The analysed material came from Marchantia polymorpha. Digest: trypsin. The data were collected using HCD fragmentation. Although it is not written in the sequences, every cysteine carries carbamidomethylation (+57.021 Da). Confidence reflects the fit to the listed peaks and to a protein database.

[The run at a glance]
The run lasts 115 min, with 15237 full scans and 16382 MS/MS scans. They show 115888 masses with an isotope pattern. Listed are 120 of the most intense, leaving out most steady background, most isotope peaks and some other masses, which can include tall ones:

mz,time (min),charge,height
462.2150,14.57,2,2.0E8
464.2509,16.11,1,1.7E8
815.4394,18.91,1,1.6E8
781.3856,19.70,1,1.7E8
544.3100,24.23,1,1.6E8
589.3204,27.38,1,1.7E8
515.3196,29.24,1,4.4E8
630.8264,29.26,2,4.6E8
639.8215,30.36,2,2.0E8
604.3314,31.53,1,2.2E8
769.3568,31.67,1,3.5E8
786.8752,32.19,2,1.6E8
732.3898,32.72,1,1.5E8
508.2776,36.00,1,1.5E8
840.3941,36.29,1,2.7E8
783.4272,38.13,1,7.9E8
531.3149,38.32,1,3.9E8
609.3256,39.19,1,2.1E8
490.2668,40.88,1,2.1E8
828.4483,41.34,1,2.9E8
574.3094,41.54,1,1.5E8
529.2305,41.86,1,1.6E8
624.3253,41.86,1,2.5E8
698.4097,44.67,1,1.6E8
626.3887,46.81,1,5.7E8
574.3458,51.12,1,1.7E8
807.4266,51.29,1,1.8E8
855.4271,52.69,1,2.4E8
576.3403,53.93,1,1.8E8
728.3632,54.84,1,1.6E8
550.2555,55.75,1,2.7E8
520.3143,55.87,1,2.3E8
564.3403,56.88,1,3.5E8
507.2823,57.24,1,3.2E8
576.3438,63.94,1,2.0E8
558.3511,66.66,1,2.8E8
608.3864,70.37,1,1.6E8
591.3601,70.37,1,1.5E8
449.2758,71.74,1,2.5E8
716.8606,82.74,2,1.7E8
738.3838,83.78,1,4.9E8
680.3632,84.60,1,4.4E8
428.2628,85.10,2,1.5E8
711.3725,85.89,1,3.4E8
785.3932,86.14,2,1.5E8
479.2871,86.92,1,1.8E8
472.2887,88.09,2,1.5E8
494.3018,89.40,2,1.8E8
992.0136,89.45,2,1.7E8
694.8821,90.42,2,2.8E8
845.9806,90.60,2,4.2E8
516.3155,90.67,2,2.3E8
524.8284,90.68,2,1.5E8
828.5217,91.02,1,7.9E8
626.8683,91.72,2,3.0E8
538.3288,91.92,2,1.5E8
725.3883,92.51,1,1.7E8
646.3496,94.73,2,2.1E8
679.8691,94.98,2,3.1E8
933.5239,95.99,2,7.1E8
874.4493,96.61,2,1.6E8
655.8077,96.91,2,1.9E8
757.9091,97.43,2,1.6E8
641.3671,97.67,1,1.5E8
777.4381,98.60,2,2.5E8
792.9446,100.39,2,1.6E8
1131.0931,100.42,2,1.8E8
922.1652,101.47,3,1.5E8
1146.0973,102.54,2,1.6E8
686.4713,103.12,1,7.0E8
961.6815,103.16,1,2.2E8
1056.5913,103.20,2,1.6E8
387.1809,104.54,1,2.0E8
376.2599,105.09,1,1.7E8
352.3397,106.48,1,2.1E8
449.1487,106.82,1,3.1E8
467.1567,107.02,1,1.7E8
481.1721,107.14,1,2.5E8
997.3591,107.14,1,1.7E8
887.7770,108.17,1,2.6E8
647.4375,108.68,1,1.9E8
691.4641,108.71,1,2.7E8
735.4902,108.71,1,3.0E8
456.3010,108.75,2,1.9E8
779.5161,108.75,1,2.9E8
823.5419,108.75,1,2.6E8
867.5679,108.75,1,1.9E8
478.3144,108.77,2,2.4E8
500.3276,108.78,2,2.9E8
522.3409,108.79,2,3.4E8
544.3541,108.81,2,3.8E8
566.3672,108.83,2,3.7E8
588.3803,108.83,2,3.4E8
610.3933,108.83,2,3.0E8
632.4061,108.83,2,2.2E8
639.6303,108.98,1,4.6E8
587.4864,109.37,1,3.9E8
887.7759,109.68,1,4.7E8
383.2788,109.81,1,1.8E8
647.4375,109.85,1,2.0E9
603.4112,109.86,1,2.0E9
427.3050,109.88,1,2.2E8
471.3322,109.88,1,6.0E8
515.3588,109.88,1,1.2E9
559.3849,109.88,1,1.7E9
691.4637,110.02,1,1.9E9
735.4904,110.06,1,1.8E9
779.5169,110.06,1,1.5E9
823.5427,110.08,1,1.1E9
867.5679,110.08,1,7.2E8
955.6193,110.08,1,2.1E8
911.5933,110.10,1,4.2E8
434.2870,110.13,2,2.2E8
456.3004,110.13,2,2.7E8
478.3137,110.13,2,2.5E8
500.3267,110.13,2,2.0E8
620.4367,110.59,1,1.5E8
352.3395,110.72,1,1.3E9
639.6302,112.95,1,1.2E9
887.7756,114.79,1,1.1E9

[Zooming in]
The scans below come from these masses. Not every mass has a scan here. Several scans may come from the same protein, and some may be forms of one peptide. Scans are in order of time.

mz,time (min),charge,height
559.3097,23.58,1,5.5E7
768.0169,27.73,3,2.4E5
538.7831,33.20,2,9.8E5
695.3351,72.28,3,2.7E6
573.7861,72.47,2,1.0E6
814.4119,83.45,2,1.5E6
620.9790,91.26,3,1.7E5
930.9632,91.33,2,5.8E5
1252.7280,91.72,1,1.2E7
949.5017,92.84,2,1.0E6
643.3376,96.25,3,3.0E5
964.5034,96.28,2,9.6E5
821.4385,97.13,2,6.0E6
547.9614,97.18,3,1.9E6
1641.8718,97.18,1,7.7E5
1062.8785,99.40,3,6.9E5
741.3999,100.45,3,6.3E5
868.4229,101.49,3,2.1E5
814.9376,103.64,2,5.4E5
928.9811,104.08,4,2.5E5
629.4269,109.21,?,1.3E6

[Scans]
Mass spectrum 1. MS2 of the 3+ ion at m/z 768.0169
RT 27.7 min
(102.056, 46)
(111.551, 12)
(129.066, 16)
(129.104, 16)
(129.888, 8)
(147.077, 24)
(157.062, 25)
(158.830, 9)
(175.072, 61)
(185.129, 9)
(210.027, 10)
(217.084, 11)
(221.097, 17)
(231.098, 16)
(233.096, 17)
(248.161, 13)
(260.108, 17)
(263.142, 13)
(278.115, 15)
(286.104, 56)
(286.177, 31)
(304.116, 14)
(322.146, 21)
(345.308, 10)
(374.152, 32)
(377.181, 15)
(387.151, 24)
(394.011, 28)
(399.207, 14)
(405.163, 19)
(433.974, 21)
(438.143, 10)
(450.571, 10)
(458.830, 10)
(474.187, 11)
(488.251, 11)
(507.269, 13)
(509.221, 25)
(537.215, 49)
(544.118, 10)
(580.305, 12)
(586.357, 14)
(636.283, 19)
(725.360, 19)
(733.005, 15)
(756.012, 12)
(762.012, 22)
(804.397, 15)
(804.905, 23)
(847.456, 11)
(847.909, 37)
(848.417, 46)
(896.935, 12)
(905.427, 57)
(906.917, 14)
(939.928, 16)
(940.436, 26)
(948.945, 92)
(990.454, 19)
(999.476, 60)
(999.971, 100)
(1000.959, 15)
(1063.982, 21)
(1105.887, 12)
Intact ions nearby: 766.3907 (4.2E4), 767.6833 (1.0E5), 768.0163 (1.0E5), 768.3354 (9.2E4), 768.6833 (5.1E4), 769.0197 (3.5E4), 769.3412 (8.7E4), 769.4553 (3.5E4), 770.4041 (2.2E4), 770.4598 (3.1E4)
Ions assigned:
m/z 248.16: y2
m/z 586.36: y5
m/z 847.46: y8
m/z 725.36: y13(2+)
m/z 804.40: y15(2+)
m/z 847.91: y16(2+)
m/z 905.43: y17(2+)
m/z 948.95: y18(2+)
m/z 999.48: y19(2+)
m/z 1063.98: y20(2+)
m/z 175.07: b2
m/z 304.12: b3
m/z 405.16: b4
m/z 129.10: y1-H2O
m/z 939.93: y18-H2O(2+)
m/z 940.44: y18-NH3(2+)
m/z 990.45: y19-H2O(2+)
m/z 157.06: b2-H2O
m/z 286.10: b3-H2O
m/z 387.15: b4-H2O
m/z 474.19: b5-H2O
m/z 147.08: a2
m/z 762.01: p-NH3(3+)
m/z 217.08: SE internal
m/z 231.10: ET internal
m/z 102.06: imm E
m/z 804.91: y15(2+) iso1
m/z 848.42: y16(2+) iso1
m/z 999.97: y19(2+) iso1
Assignment: SSETSDSASSTERESSSPIQTK selected as M+1
Estimated confidence: fairly high

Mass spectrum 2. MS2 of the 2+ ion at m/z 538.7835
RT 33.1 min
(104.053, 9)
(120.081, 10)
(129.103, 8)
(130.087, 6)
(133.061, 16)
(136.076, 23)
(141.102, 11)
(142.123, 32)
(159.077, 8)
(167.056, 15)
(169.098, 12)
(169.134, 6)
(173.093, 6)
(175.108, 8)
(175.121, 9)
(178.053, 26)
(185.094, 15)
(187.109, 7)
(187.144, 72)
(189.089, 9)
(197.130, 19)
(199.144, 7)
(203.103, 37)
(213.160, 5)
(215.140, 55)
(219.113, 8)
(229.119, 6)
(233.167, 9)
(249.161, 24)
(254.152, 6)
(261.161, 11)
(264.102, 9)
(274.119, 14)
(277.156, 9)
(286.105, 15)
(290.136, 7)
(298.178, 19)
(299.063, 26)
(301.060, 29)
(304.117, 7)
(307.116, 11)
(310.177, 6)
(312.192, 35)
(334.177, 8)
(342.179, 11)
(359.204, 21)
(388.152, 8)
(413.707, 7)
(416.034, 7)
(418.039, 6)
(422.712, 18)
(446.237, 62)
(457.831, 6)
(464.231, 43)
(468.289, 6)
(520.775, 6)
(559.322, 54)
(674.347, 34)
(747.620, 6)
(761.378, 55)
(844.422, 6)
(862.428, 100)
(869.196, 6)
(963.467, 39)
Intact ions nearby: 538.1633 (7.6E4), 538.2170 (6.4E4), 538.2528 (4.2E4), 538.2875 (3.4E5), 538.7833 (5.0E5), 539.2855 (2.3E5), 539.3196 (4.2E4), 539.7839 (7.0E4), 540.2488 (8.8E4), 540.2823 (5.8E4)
Ions assigned:
m/z 175.12: y1
m/z 359.20: y3
m/z 446.24: y4
m/z 559.32: y5
m/z 674.35: y6
m/z 761.38: y7
m/z 862.43: y8
m/z 963.47: y9
m/z 215.14: b2
m/z 342.18: y3-NH3
m/z 844.42: y8-H2O
m/z 422.71: y8-H2O(2+)
m/z 197.13: b2-H2O
m/z 298.18: b3-H2O
m/z 187.14: a2
m/z 175.11: TT-CO internal
m/z 185.09: SP internal
m/z 189.09: TS internal
m/z 203.10: TT internal
m/z 229.12: DI internal
m/z 286.11: TSD-H2O internal
m/z 290.14: TTS internal
m/z 304.12: TSD internal
Assignment: ITTSDISPSR
Estimated confidence: high

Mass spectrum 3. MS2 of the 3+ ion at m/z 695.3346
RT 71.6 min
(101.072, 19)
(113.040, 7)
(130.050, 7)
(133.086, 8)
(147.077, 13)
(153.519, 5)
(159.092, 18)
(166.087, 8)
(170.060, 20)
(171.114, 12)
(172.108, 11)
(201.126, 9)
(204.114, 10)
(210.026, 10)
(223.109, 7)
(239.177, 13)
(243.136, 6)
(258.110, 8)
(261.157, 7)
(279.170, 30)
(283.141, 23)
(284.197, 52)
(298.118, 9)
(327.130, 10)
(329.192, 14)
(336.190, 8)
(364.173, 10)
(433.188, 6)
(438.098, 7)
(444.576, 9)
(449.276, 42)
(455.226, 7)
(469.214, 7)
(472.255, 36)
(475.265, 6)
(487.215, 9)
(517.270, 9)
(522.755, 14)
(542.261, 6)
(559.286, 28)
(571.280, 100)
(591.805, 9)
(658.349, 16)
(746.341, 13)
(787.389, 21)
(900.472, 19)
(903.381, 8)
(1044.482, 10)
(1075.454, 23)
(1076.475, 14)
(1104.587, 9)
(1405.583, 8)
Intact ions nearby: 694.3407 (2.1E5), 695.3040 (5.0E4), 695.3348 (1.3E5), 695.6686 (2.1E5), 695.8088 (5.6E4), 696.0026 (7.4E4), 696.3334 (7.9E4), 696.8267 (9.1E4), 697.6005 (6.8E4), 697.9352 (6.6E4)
Ions assigned:
m/z 261.16: y2
m/z 472.26: y4
m/z 559.29: y5
m/z 658.35: y6
m/z 787.39: y7
m/z 900.47: y8
m/z 591.81: y11(2+)
m/z 487.22: b6
m/z 455.23: y4-NH3
m/z 542.26: y5-NH3
m/z 101.07: a2
m/z 283.14: PGQ internal
Assignment: AGGETAAETNPGQIEVSPNNK
Estimated confidence: fairly high

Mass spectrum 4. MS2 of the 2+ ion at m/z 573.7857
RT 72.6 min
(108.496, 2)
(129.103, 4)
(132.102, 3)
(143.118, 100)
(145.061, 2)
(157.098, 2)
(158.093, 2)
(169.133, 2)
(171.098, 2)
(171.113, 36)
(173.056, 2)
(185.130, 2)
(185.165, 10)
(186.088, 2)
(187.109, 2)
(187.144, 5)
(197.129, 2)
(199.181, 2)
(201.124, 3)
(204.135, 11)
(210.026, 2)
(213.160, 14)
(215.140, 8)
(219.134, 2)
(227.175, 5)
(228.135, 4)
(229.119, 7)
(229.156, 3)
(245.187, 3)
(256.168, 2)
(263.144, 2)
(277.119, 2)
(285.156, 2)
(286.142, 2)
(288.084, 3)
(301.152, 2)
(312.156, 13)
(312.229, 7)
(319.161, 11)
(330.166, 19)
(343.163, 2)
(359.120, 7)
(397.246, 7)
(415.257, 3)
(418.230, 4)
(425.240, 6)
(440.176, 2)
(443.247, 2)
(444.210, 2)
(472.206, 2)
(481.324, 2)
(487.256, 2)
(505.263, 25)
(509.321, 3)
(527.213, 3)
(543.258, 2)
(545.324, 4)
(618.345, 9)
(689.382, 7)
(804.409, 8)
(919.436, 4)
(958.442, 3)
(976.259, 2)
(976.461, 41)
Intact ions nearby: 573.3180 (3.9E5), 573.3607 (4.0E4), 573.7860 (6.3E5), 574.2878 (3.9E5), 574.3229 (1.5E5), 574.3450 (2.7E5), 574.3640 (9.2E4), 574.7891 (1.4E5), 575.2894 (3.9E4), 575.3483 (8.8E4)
Ions assigned:
m/z 204.14: y2
m/z 319.16: y3
m/z 418.23: y4
m/z 505.26: y5
m/z 618.35: y6
m/z 689.38: y7
m/z 804.41: y8
m/z 919.44: y9
m/z 976.46: y10
m/z 171.11: b2
m/z 228.14: b3
m/z 343.16: b4
m/z 129.10: y1-H2O
m/z 187.11: y2-NH3
m/z 301.15: y3-H2O
m/z 487.26: y5-H2O
m/z 958.44: y10-H2O
m/z 440.18: b5-H2O
m/z 143.12: a2
m/z 145.06: GD-CO internal
m/z 157.10: VG internal
m/z 173.06: GD internal
m/z 185.13: AI internal
m/z 201.12: IS internal
m/z 288.08: GDD internal
m/z 359.12: GDDA internal
Assignment: AVGDDAISVDGK
Estimated confidence: high

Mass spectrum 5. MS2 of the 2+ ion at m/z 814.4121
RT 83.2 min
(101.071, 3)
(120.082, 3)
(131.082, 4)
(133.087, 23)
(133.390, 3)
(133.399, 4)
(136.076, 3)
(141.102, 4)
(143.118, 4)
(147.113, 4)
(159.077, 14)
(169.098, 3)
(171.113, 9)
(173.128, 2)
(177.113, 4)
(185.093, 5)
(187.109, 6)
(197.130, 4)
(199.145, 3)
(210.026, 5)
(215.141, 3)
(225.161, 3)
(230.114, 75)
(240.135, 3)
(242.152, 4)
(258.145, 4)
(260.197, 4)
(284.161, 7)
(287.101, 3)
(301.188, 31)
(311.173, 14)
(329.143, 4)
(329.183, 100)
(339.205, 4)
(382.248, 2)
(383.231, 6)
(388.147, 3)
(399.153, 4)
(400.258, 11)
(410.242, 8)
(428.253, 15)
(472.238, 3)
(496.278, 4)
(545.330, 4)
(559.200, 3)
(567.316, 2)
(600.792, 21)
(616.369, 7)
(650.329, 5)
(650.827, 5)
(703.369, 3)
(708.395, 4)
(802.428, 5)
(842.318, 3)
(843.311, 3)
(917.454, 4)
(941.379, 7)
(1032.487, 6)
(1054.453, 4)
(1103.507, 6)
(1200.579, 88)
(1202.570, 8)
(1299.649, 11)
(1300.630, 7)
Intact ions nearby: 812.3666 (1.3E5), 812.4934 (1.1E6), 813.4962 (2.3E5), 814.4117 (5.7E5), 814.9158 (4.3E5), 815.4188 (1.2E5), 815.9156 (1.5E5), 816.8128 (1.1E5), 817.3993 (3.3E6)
Ions assigned:
m/z 147.11: y1
m/z 260.20: y2
m/z 545.33: y5
m/z 616.37: y6
m/z 802.43: y8
m/z 917.45: y9
m/z 1032.49: y10
m/z 1200.58: y12
m/z 600.79: y12(2+)
m/z 1299.65: y13
m/z 650.33: y13(2+)
m/z 159.08: b2
m/z 230.11: b3
m/z 329.18: b4
m/z 428.25: b5
m/z 311.17: b4-H2O
m/z 410.24: b5-H2O
m/z 131.08: a2
m/z 301.19: a4
m/z 400.26: a5
m/z 141.10: PA-CO internal
m/z 143.12: AV-CO internal
m/z 169.10: PA internal
m/z 171.11: AV internal
m/z 197.13: VP internal
m/z 199.15: VV internal
m/z 242.15: AAV internal
m/z 399.15: PADD internal
m/z 650.83: y13(2+) iso1
Assignment: SAAVVPADDGEAGEVLK
Estimated confidence: high

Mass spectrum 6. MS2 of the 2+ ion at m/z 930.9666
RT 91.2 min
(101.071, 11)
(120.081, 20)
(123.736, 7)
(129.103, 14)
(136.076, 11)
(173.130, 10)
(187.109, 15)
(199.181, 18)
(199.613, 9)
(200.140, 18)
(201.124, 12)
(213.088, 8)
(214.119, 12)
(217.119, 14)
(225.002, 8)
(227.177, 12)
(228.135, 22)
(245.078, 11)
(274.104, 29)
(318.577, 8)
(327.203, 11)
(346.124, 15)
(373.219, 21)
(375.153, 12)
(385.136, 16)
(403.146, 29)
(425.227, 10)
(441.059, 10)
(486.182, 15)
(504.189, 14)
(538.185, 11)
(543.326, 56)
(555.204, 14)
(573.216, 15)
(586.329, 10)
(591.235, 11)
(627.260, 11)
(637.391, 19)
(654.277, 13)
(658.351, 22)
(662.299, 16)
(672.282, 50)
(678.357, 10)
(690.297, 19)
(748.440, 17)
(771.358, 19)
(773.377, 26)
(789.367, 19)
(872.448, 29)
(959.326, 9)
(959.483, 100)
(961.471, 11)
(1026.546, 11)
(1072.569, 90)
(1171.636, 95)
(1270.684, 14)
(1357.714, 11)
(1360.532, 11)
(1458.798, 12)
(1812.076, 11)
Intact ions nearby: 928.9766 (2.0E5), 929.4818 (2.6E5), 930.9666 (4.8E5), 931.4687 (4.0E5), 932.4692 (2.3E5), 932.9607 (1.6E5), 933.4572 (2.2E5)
Ions assigned:
m/z 217.12: y2
m/z 373.22: y3
m/z 543.33: y5
m/z 658.35: y6
m/z 773.38: y7
m/z 872.45: y8
m/z 959.48: y9
m/z 1072.57: y10
m/z 1171.64: y11
m/z 586.33: y11(2+)
m/z 1270.68: y12
m/z 1357.71: y13
m/z 1458.80: y14
m/z 274.10: b3
m/z 403.15: b4
m/z 504.19: b5
m/z 591.24: b6
m/z 690.30: b7
m/z 789.37: b8
m/z 385.14: b4-H2O
m/z 486.18: b5-H2O
m/z 573.22: b6-H2O
m/z 672.28: b7-H2O
m/z 771.36: b8-H2O
m/z 375.15: a4
m/z 662.30: a7
m/z 173.13: IS-CO internal
m/z 187.11: SV internal
m/z 201.12: IS internal
m/z 245.08: DE internal
m/z 346.12: DET internal
Assignment: TGDETSVVISVDDGIRPT
Estimated confidence: high

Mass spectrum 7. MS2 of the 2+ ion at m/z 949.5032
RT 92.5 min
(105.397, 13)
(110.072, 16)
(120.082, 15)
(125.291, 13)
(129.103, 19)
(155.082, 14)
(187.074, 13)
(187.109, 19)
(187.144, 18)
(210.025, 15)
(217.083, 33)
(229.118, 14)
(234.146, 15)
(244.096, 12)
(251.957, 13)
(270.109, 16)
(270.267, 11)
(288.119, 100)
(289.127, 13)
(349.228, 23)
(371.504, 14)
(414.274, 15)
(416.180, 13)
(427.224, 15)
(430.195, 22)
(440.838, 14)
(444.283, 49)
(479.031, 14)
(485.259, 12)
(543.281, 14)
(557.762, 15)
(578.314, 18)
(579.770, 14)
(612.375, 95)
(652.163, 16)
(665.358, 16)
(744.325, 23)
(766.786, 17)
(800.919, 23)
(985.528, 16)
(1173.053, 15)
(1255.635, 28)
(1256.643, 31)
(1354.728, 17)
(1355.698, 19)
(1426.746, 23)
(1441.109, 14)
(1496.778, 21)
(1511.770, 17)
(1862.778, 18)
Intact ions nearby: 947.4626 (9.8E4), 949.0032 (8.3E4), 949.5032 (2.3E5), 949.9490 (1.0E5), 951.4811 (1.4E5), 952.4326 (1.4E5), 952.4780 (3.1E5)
Ions assigned:
m/z 234.15: y2
m/z 444.28: y4
m/z 612.38: y6
m/z 1354.73: y13
m/z 217.08: b2
m/z 288.12: b3
m/z 543.28: b6
m/z 129.10: y1-H2O
m/z 270.11: b3-H2O
m/z 427.22: DTLP internal
Assignment: SEAIAAVNAEDTLPAPLSK selected as M+1
Estimated confidence: medium
Also possible: SEAIAAVN(deam)AEDTLPAPLSK, very low
Deamidation and a 13C precursor both add about 1 Da.

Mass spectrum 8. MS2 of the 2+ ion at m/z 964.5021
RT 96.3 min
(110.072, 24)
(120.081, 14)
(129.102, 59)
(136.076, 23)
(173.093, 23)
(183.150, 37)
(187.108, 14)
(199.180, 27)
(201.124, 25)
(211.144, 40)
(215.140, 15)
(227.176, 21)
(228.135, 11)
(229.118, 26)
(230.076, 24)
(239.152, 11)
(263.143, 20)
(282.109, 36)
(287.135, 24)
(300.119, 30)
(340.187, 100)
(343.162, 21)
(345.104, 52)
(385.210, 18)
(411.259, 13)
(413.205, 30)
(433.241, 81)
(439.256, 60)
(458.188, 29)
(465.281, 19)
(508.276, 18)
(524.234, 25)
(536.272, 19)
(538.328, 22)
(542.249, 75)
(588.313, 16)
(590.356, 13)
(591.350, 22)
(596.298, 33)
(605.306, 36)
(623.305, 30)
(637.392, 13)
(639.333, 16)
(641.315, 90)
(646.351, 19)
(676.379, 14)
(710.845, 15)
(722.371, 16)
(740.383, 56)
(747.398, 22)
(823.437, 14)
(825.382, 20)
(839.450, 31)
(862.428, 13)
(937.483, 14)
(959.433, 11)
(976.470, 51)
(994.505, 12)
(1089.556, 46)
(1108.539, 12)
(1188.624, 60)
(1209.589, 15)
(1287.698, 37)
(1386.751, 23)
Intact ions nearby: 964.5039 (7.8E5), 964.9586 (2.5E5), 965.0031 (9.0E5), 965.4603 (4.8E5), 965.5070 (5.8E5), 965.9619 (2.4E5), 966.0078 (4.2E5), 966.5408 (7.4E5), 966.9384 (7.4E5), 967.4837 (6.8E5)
Ions assigned:
m/z 433.24: y4
m/z 646.35: y7
m/z 747.40: y8
m/z 862.43: y9
m/z 976.47: y10
m/z 1089.56: y11
m/z 1188.62: y12
m/z 1287.70: y13
m/z 1386.75: y14
m/z 300.12: b3
m/z 413.21: b4
m/z 542.25: b5
m/z 641.32: b6
m/z 740.38: b7
m/z 839.45: b8
m/z 287.14: y3-H2O
m/z 959.43: y10-NH3
m/z 536.27: y11-H2O(2+)
m/z 282.11: b3-H2O
m/z 524.23: b5-H2O
m/z 623.31: b6-H2O
m/z 722.37: b7-H2O
m/z 385.21: a4
m/z 183.15: PL-CO internal
m/z 201.12: EV-CO internal
m/z 211.14: PL internal
m/z 228.14: IN internal
m/z 229.12: EV internal
m/z 230.08: ND internal
m/z 340.19: PLE internal
m/z 343.16: IND internal
m/z 439.26: PLEV internal
m/z 538.33: PLEVV internal
m/z 637.39: PLEVVV internal
Assignment: DSPLEVVVINDTGGVKQAS
Estimated confidence: high

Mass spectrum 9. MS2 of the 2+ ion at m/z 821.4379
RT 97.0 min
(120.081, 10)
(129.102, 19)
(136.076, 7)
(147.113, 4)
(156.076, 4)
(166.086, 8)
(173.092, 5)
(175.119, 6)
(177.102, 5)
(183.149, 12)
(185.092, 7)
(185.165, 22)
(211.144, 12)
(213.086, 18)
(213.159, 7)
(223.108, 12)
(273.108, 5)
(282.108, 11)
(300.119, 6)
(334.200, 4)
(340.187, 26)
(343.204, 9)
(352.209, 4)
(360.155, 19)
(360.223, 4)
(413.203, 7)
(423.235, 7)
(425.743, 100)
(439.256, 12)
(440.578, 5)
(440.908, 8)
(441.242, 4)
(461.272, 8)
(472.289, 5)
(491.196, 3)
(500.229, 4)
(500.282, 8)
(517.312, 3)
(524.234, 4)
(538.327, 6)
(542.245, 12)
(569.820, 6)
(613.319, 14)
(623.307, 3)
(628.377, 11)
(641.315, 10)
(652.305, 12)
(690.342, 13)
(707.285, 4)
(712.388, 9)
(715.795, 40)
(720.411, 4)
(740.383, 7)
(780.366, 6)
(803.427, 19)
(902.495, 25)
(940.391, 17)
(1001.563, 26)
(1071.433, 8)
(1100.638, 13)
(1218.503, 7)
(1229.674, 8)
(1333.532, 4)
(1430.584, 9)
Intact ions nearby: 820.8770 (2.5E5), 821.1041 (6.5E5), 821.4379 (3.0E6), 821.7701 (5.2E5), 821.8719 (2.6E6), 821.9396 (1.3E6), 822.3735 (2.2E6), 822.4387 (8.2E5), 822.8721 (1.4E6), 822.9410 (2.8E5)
Compared with scan 8, the neutral mass is about 286.13 Da lighter. Shared peaks include scan 8's b3, b4, b5, b6 and b7. Shifted by that mass: that scan's y4 to 147.11 (y1 here), y7 to 360.22 (y4 here), y8 to 461.27 (y5 here), y10 to 690.34 (y7 here), y11 to 803.43 (y8 here).
Ions assigned:
m/z 147.11: y1
m/z 360.22: y4
m/z 461.27: y5
m/z 690.34: y7
m/z 803.43: y8
m/z 902.50: y9
m/z 1001.56: y10
m/z 1100.64: y11
m/z 1229.67: y12
m/z 720.41: y14(2+)
m/z 300.12: b3
m/z 413.20: b4
m/z 542.25: b5
m/z 641.32: b6
m/z 740.38: b7
m/z 129.10: y1-H2O
m/z 282.11: b3-H2O
m/z 524.23: b5-H2O
m/z 623.31: b6-H2O
m/z 613.32: a6
m/z 712.39: a7
m/z 340.19: PLE internal
m/z 439.26: PLEV internal
m/z 538.33: PLEVV internal
Assignment: DSPLEVVVINDTGGVK
Estimated confidence: high
Likely also present: VIPDFMCQGGDFTR, charge 2, m/z 821.87; its peaks: y1 175.12, b2 213.16, y3 423.24, y6 652.31, y7 780.37, y8 940.39, y9 1071.43, y10 1218.50, y11 1333.53, y12 1430.58

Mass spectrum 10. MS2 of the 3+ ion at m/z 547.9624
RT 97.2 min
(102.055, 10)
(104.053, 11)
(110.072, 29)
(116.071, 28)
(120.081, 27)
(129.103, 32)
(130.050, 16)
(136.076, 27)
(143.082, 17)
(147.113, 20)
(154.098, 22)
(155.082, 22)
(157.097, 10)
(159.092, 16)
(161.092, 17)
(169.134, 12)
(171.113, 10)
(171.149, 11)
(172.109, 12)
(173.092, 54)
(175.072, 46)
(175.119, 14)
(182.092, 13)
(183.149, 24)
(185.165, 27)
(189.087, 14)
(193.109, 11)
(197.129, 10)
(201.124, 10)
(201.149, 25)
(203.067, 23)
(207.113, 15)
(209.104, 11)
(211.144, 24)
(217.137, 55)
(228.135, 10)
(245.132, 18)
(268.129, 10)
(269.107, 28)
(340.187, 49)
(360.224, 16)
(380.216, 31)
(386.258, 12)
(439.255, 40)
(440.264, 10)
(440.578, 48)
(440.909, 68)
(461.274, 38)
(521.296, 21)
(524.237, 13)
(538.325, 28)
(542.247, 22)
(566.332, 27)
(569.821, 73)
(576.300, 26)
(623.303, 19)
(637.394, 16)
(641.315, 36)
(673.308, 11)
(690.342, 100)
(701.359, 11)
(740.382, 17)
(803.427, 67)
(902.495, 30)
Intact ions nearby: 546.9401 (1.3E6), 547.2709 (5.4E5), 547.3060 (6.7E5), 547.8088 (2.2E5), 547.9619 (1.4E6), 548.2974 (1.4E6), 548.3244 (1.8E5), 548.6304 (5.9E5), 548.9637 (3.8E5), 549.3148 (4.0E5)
The same neutral mass as scan 9, at another charge and at about the same time. Recurring here: scan 9's b6, b7, y1, y4, y5, y7, y8 and y9.
Ions assigned:
m/z 147.11: y1
m/z 360.22: y4
m/z 461.27: y5
m/z 576.30: y6
m/z 690.34: y7
m/z 803.43: y8
m/z 902.50: y9
m/z 203.07: b2
m/z 542.25: b5
m/z 641.32: b6
m/z 740.38: b7
m/z 129.10: y1-H2O
m/z 524.24: b5-H2O
m/z 623.30: b6-H2O
m/z 175.07: a2
m/z 340.19: PLE internal
m/z 439.26: PLEV internal
m/z 538.33: PLEVV internal
m/z 637.39: PLEVVV internal
m/z 102.06: imm E
Assignment: DSPLEVVVINDTGGVK
Estimated confidence: high

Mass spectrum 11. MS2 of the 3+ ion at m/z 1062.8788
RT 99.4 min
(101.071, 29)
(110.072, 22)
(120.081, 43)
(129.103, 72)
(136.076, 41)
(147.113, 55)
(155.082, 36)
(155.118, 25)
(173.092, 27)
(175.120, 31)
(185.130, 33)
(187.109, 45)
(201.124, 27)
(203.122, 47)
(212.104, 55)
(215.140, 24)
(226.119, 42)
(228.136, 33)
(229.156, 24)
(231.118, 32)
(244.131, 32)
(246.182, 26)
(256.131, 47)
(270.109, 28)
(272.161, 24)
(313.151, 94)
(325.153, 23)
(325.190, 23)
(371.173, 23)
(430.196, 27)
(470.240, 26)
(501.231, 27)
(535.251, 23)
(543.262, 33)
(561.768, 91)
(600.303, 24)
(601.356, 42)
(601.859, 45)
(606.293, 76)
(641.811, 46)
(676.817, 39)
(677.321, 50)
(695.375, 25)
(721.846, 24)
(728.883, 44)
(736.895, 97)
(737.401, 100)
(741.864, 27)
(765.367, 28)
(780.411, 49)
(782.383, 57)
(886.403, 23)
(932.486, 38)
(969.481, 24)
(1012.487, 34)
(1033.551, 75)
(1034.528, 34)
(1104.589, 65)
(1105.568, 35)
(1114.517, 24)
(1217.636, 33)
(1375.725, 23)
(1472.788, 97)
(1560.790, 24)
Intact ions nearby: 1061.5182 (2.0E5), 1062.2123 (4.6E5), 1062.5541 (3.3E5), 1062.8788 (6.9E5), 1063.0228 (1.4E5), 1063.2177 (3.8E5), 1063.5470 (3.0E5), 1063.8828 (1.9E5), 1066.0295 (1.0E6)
Ions assigned:
m/z 147.11: y1
m/z 246.18: y2
m/z 932.49: y8
m/z 1033.55: y9
m/z 1104.59: y10
m/z 1375.73: y13
m/z 1472.79: y14
m/z 736.90: y14(2+)
m/z 780.41: y15(2+)
m/z 231.12: b2
m/z 543.26: b5
m/z 1012.49: b9
m/z 129.10: y1-H2O
m/z 229.16: y2-NH3
m/z 203.12: a2
m/z 226.12: TAA-H2O internal
m/z 244.13: TAA internal
m/z 256.13: PGT internal
m/z 272.16: ALS internal
m/z 313.15: PNT internal
m/z 371.17: PCL internal
m/z 737.40: y14(2+) iso1
Assignment: VMPNTPCLVGETAAALSPGTLATTEDVELVK selected as M+2
Estimated confidence: fairly high

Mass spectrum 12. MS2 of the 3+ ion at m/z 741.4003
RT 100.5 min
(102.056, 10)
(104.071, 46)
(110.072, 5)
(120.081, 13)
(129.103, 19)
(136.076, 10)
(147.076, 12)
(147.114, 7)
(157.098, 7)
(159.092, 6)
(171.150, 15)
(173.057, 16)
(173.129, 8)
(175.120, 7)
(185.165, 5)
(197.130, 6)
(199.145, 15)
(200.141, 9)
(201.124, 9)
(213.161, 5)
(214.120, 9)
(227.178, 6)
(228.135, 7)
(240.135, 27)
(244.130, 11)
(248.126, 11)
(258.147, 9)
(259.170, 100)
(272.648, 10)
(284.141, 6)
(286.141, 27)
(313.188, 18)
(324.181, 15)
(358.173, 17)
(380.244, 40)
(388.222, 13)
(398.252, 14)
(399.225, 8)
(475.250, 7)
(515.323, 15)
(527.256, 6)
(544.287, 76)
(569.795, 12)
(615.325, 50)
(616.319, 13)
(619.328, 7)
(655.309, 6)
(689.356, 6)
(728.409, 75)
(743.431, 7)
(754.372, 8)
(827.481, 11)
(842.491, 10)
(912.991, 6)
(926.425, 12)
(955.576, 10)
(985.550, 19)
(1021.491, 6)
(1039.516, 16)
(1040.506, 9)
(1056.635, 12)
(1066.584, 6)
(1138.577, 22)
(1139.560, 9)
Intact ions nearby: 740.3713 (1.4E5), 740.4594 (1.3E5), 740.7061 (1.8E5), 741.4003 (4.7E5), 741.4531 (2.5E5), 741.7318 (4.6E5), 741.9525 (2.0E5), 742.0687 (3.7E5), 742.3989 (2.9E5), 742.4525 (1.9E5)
Ions assigned:
m/z 175.12: y1
m/z 544.29: y5
m/z 272.65: y5(2+)
m/z 615.33: y6
m/z 728.41: y7
m/z 827.48: y8
m/z 985.55: y10
m/z 244.13: b3
m/z 358.17: b4
m/z 655.31: b7
m/z 754.37: b8
m/z 926.43: b10
m/z 1039.52: b11
m/z 1138.58: b12
m/z 527.26: y5-NH3
m/z 1021.49: b11-H2O
m/z 240.14: VGT-H2O internal
m/z 258.15: VGT internal
m/z 286.14: EVG internal
m/z 102.06: imm E
Assignment: SGVNPAEVGDIVVGTVLAPGSQR
Estimated confidence: high

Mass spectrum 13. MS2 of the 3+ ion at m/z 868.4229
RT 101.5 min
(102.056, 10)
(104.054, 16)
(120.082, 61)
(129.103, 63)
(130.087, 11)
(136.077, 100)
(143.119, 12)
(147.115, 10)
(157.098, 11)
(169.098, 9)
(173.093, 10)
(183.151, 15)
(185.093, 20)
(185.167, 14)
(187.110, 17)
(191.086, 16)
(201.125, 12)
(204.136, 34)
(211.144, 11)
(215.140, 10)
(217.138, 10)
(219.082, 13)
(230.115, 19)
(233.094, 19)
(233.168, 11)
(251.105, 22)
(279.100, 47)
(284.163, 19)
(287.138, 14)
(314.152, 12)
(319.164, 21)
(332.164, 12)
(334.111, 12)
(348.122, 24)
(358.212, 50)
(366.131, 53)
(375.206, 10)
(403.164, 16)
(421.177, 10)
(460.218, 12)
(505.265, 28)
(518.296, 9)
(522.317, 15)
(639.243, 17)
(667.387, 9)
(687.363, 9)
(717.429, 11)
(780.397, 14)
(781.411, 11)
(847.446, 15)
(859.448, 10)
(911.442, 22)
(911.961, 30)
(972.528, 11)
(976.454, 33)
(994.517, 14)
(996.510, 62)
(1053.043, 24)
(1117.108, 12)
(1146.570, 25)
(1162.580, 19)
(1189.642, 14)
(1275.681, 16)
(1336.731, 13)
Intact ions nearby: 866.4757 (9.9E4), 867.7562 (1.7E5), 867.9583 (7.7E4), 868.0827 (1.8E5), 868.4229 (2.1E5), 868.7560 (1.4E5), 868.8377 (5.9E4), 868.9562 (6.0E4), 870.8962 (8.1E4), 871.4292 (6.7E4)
Ions assigned:
m/z 147.12: y1
m/z 204.14: y2
m/z 319.16: y3
m/z 505.27: y5
m/z 460.22: y9(2+)
m/z 976.45: y10
m/z 1146.57: y12
m/z 687.36: y14(2+)
m/z 780.40: y16(2+)
m/z 911.44: y18(2+)
m/z 996.51: y20(2+)
m/z 1053.04: y21(2+)
m/z 279.10: b2
m/z 366.13: b3
m/z 129.10: y1-H2O
m/z 130.09: y1-NH3
m/z 187.11: y2-NH3
m/z 348.12: b3-H2O
m/z 251.11: a2
m/z 157.10: VG internal
m/z 191.09: SM-CO internal
m/z 201.13: IS internal
m/z 219.08: SM internal
m/z 314.15: SML-H2O internal
m/z 332.16: SML internal
m/z 334.11: DSM internal
m/z 104.05: imm M
m/z 120.08: imm F
m/z 136.08: imm Y
Assignment: YDSMLGIFDADVKAVGDDAISVDGK selected as M+2
Estimated confidence: high

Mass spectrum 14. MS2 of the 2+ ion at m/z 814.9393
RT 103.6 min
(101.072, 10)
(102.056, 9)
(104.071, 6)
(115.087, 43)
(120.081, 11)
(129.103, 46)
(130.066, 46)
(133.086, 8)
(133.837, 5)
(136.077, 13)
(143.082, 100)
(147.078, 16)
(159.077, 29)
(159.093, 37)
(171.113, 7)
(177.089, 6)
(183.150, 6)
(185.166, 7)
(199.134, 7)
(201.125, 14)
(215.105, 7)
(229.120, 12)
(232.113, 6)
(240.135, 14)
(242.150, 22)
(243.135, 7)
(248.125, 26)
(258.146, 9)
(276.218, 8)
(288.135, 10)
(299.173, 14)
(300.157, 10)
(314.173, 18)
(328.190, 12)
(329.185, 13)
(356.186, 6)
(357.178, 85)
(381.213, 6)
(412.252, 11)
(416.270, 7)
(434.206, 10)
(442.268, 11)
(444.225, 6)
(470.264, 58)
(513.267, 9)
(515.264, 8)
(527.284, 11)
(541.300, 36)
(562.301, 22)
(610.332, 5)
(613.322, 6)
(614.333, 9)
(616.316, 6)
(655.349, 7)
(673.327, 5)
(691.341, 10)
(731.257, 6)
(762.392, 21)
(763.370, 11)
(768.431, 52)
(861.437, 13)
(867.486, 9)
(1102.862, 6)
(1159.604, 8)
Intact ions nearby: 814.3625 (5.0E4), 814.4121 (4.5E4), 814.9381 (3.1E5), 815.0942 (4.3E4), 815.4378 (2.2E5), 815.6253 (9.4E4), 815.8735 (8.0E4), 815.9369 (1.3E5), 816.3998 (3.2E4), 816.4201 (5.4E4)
Ions assigned:
m/z 147.08: y2
m/z 248.13: y3
m/z 434.21: y4
m/z 562.30: y5
m/z 691.34: y6
m/z 762.39: y7
m/z 861.44: y8
m/z 1159.60: y11
m/z 143.08: b1
m/z 242.15: b2
m/z 357.18: b3
m/z 470.26: b4
m/z 541.30: b5
m/z 655.35: b6
m/z 768.43: b7
m/z 867.49: b8
m/z 673.33: y6-H2O
m/z 115.09: a1
m/z 329.19: a3
m/z 442.27: a4
m/z 159.08: TG internal
m/z 171.11: VA internal
m/z 201.13: DL-CO internal
m/z 215.11: VD internal
m/z 229.12: DL internal
m/z 240.14: EK-H2O internal
m/z 258.15: EK internal
m/z 288.14: WT internal
m/z 299.17: LAN internal
m/z 300.16: DLA internal
m/z 328.19: VDL internal
m/z 444.23: EKW internal
m/z 515.26: AEKW internal
m/z 102.06: imm E
m/z 159.09: imm W
Assignment: (carb)-VVDLANLVAEKWTGA
Estimated confidence: fairly high

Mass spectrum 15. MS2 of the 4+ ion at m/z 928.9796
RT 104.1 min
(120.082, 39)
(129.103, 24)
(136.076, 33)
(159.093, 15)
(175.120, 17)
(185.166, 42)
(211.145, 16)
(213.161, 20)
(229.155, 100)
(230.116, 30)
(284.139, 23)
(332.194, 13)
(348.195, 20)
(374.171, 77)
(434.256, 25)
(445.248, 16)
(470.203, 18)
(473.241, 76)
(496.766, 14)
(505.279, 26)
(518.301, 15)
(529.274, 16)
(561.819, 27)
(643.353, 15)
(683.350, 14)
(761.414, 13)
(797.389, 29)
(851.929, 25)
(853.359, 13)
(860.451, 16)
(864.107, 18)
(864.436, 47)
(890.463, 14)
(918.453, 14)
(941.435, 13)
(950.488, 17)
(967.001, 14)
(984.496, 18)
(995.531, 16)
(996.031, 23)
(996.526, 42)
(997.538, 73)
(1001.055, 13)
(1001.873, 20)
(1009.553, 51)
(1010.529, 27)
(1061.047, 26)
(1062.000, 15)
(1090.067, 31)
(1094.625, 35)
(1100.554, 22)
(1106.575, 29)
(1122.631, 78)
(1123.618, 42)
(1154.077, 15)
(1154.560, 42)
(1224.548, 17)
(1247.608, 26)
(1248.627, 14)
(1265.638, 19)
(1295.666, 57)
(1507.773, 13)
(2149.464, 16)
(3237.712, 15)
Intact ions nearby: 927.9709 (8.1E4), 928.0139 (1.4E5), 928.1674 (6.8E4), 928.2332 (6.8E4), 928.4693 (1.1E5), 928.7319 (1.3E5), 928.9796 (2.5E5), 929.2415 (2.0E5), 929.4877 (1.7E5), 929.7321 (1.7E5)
Ions assigned:
m/z 332.19: y4
m/z 950.49: y9
m/z 1106.58: y11
m/z 967.00: y19(2+)
m/z 995.53: y20(2+)
m/z 1061.05: y21(2+)
m/z 1154.08: y23(2+)
m/z 1295.67: y25(2+)
m/z 864.11: y25(3+)
m/z 213.16: b2
m/z 1009.55: b9
m/z 505.28: b9(2+)
m/z 1122.63: b10
m/z 561.82: b10(2+)
m/z 890.46: b16(2+)
m/z 129.10: y1-H2O
m/z 1247.61: y13-NH3
m/z 496.77: b9-NH3(2+)
m/z 185.17: a2
m/z 470.20: PWGE internal
m/z 120.08: imm F
m/z 159.09: imm W
m/z 864.44: y25(3+) iso1
m/z 996.03: y20(2+) iso1
m/z 996.53: y20(2+) iso2
Assignment: IVSDRNPLNLPWGEMGVDLVIEGTGVFVDKEGAGK selected as M+1
Estimated confidence: fairly high

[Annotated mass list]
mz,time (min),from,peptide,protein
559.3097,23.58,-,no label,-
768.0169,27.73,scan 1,SSETSDSASSTERESSSPIQTK selected as M+1,Uncharacterized protein (A0A176W8E3)
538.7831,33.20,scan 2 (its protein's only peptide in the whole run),ITTSDISPSR,Pyrroline-5-carboxylate reductase (A0AAF6AKE8) (rests on one peptide)
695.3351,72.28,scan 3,AGGETAAETNPGQIEVSPNNK,Uncharacterized protein (A0A176W8E3)
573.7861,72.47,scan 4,AVGDDAISVDGK,Glyceraldehyde-3-phosphate dehydrogenase (A0A176W4W7)
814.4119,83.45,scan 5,SAAVVPADDGEAGEVLK,Uncharacterized protein (A0A176W8E3)
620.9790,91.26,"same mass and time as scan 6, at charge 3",TGDETSVVISVDDGIRPT,acetyl-CoA C-acyltransferase (A0A176WKD8)
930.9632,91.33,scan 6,TGDETSVVISVDDGIRPT,acetyl-CoA C-acyltransferase (A0A176WKD8)
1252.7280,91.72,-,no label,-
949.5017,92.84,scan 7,SEAIAAVNAEDTLPAPLSK selected as M+1 (uncertain),Uncharacterized protein (A0A176W8E3)
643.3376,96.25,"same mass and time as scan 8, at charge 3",DSPLEVVVINDTGGVKQAS,Glyceraldehyde-3-phosphate dehydrogenase (A0A176W4W7)
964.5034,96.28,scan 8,DSPLEVVVINDTGGVKQAS,Glyceraldehyde-3-phosphate dehydrogenase (A0A176W4W7)
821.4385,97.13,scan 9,DSPLEVVVINDTGGVK,Glyceraldehyde-3-phosphate dehydrogenase (A0A176W4W7)
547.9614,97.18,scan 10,DSPLEVVVINDTGGVK,Glyceraldehyde-3-phosphate dehydrogenase (A0A176W4W7)
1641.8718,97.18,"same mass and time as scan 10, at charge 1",DSPLEVVVINDTGGVK,Glyceraldehyde-3-phosphate dehydrogenase (A0A176W4W7)
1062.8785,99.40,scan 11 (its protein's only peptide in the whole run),VMPNTPCLVGETAAALSPGTLATTEDVELVK selected as M+2,Pyrroline-5-carboxylate reductase (A0AAF6AKE8) (rests on one peptide)
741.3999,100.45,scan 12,SGVNPAEVGDIVVGTVLAPGSQR,acetyl-CoA C-acyltransferase (A0A176WKD8)
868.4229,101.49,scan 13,YDSMLGIFDADVKAVGDDAISVDGK selected as M+2,Glyceraldehyde-3-phosphate dehydrogenase (A0A176W4W7)
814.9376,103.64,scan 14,(carb)-VVDLANLVAEKWTGA,Glyceraldehyde-3-phosphate dehydrogenase (A0A176W4W7)
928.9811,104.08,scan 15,IVSDRNPLNLPWGEMGVDLVIEGTGVFVDKEGAGK selected as M+1,Glyceraldehyde-3-phosphate dehydrogenase (A0A176W4W7)
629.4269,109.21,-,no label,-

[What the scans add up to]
- Scans 1, 3, 5 and 7: 4 peptides of Uncharacterized protein (AXG93_1617s1170, A0A176W8E3). These scans cover residues 348-368, 397-418, 587-605 and 1025-1041 of its 1155 residues.
- Scans 2 and 11: 2 peptides of Pyrroline-5-carboxylate reductase (Mp_1g01550, A0AAF6AKE8). These scans cover residues 38-47 and 122-152 of its 272 residues.
- Scans 4, 8, 9, 10, 13, 14 and 15: 6 peptides of Glyceraldehyde-3-phosphate dehydrogenase (AXG93_4577s1050, A0A176W4W7). These scans cover residues 92-110, 115-139, 143-177 and 391-405 of its 405 residues.
- Scans 6 and 12: 2 peptides of acetyl-CoA C-acyltransferase (AXG93_4085s1170, A0A176WKD8). These scans cover residues 154-176 and 314-331 of its 526 residues.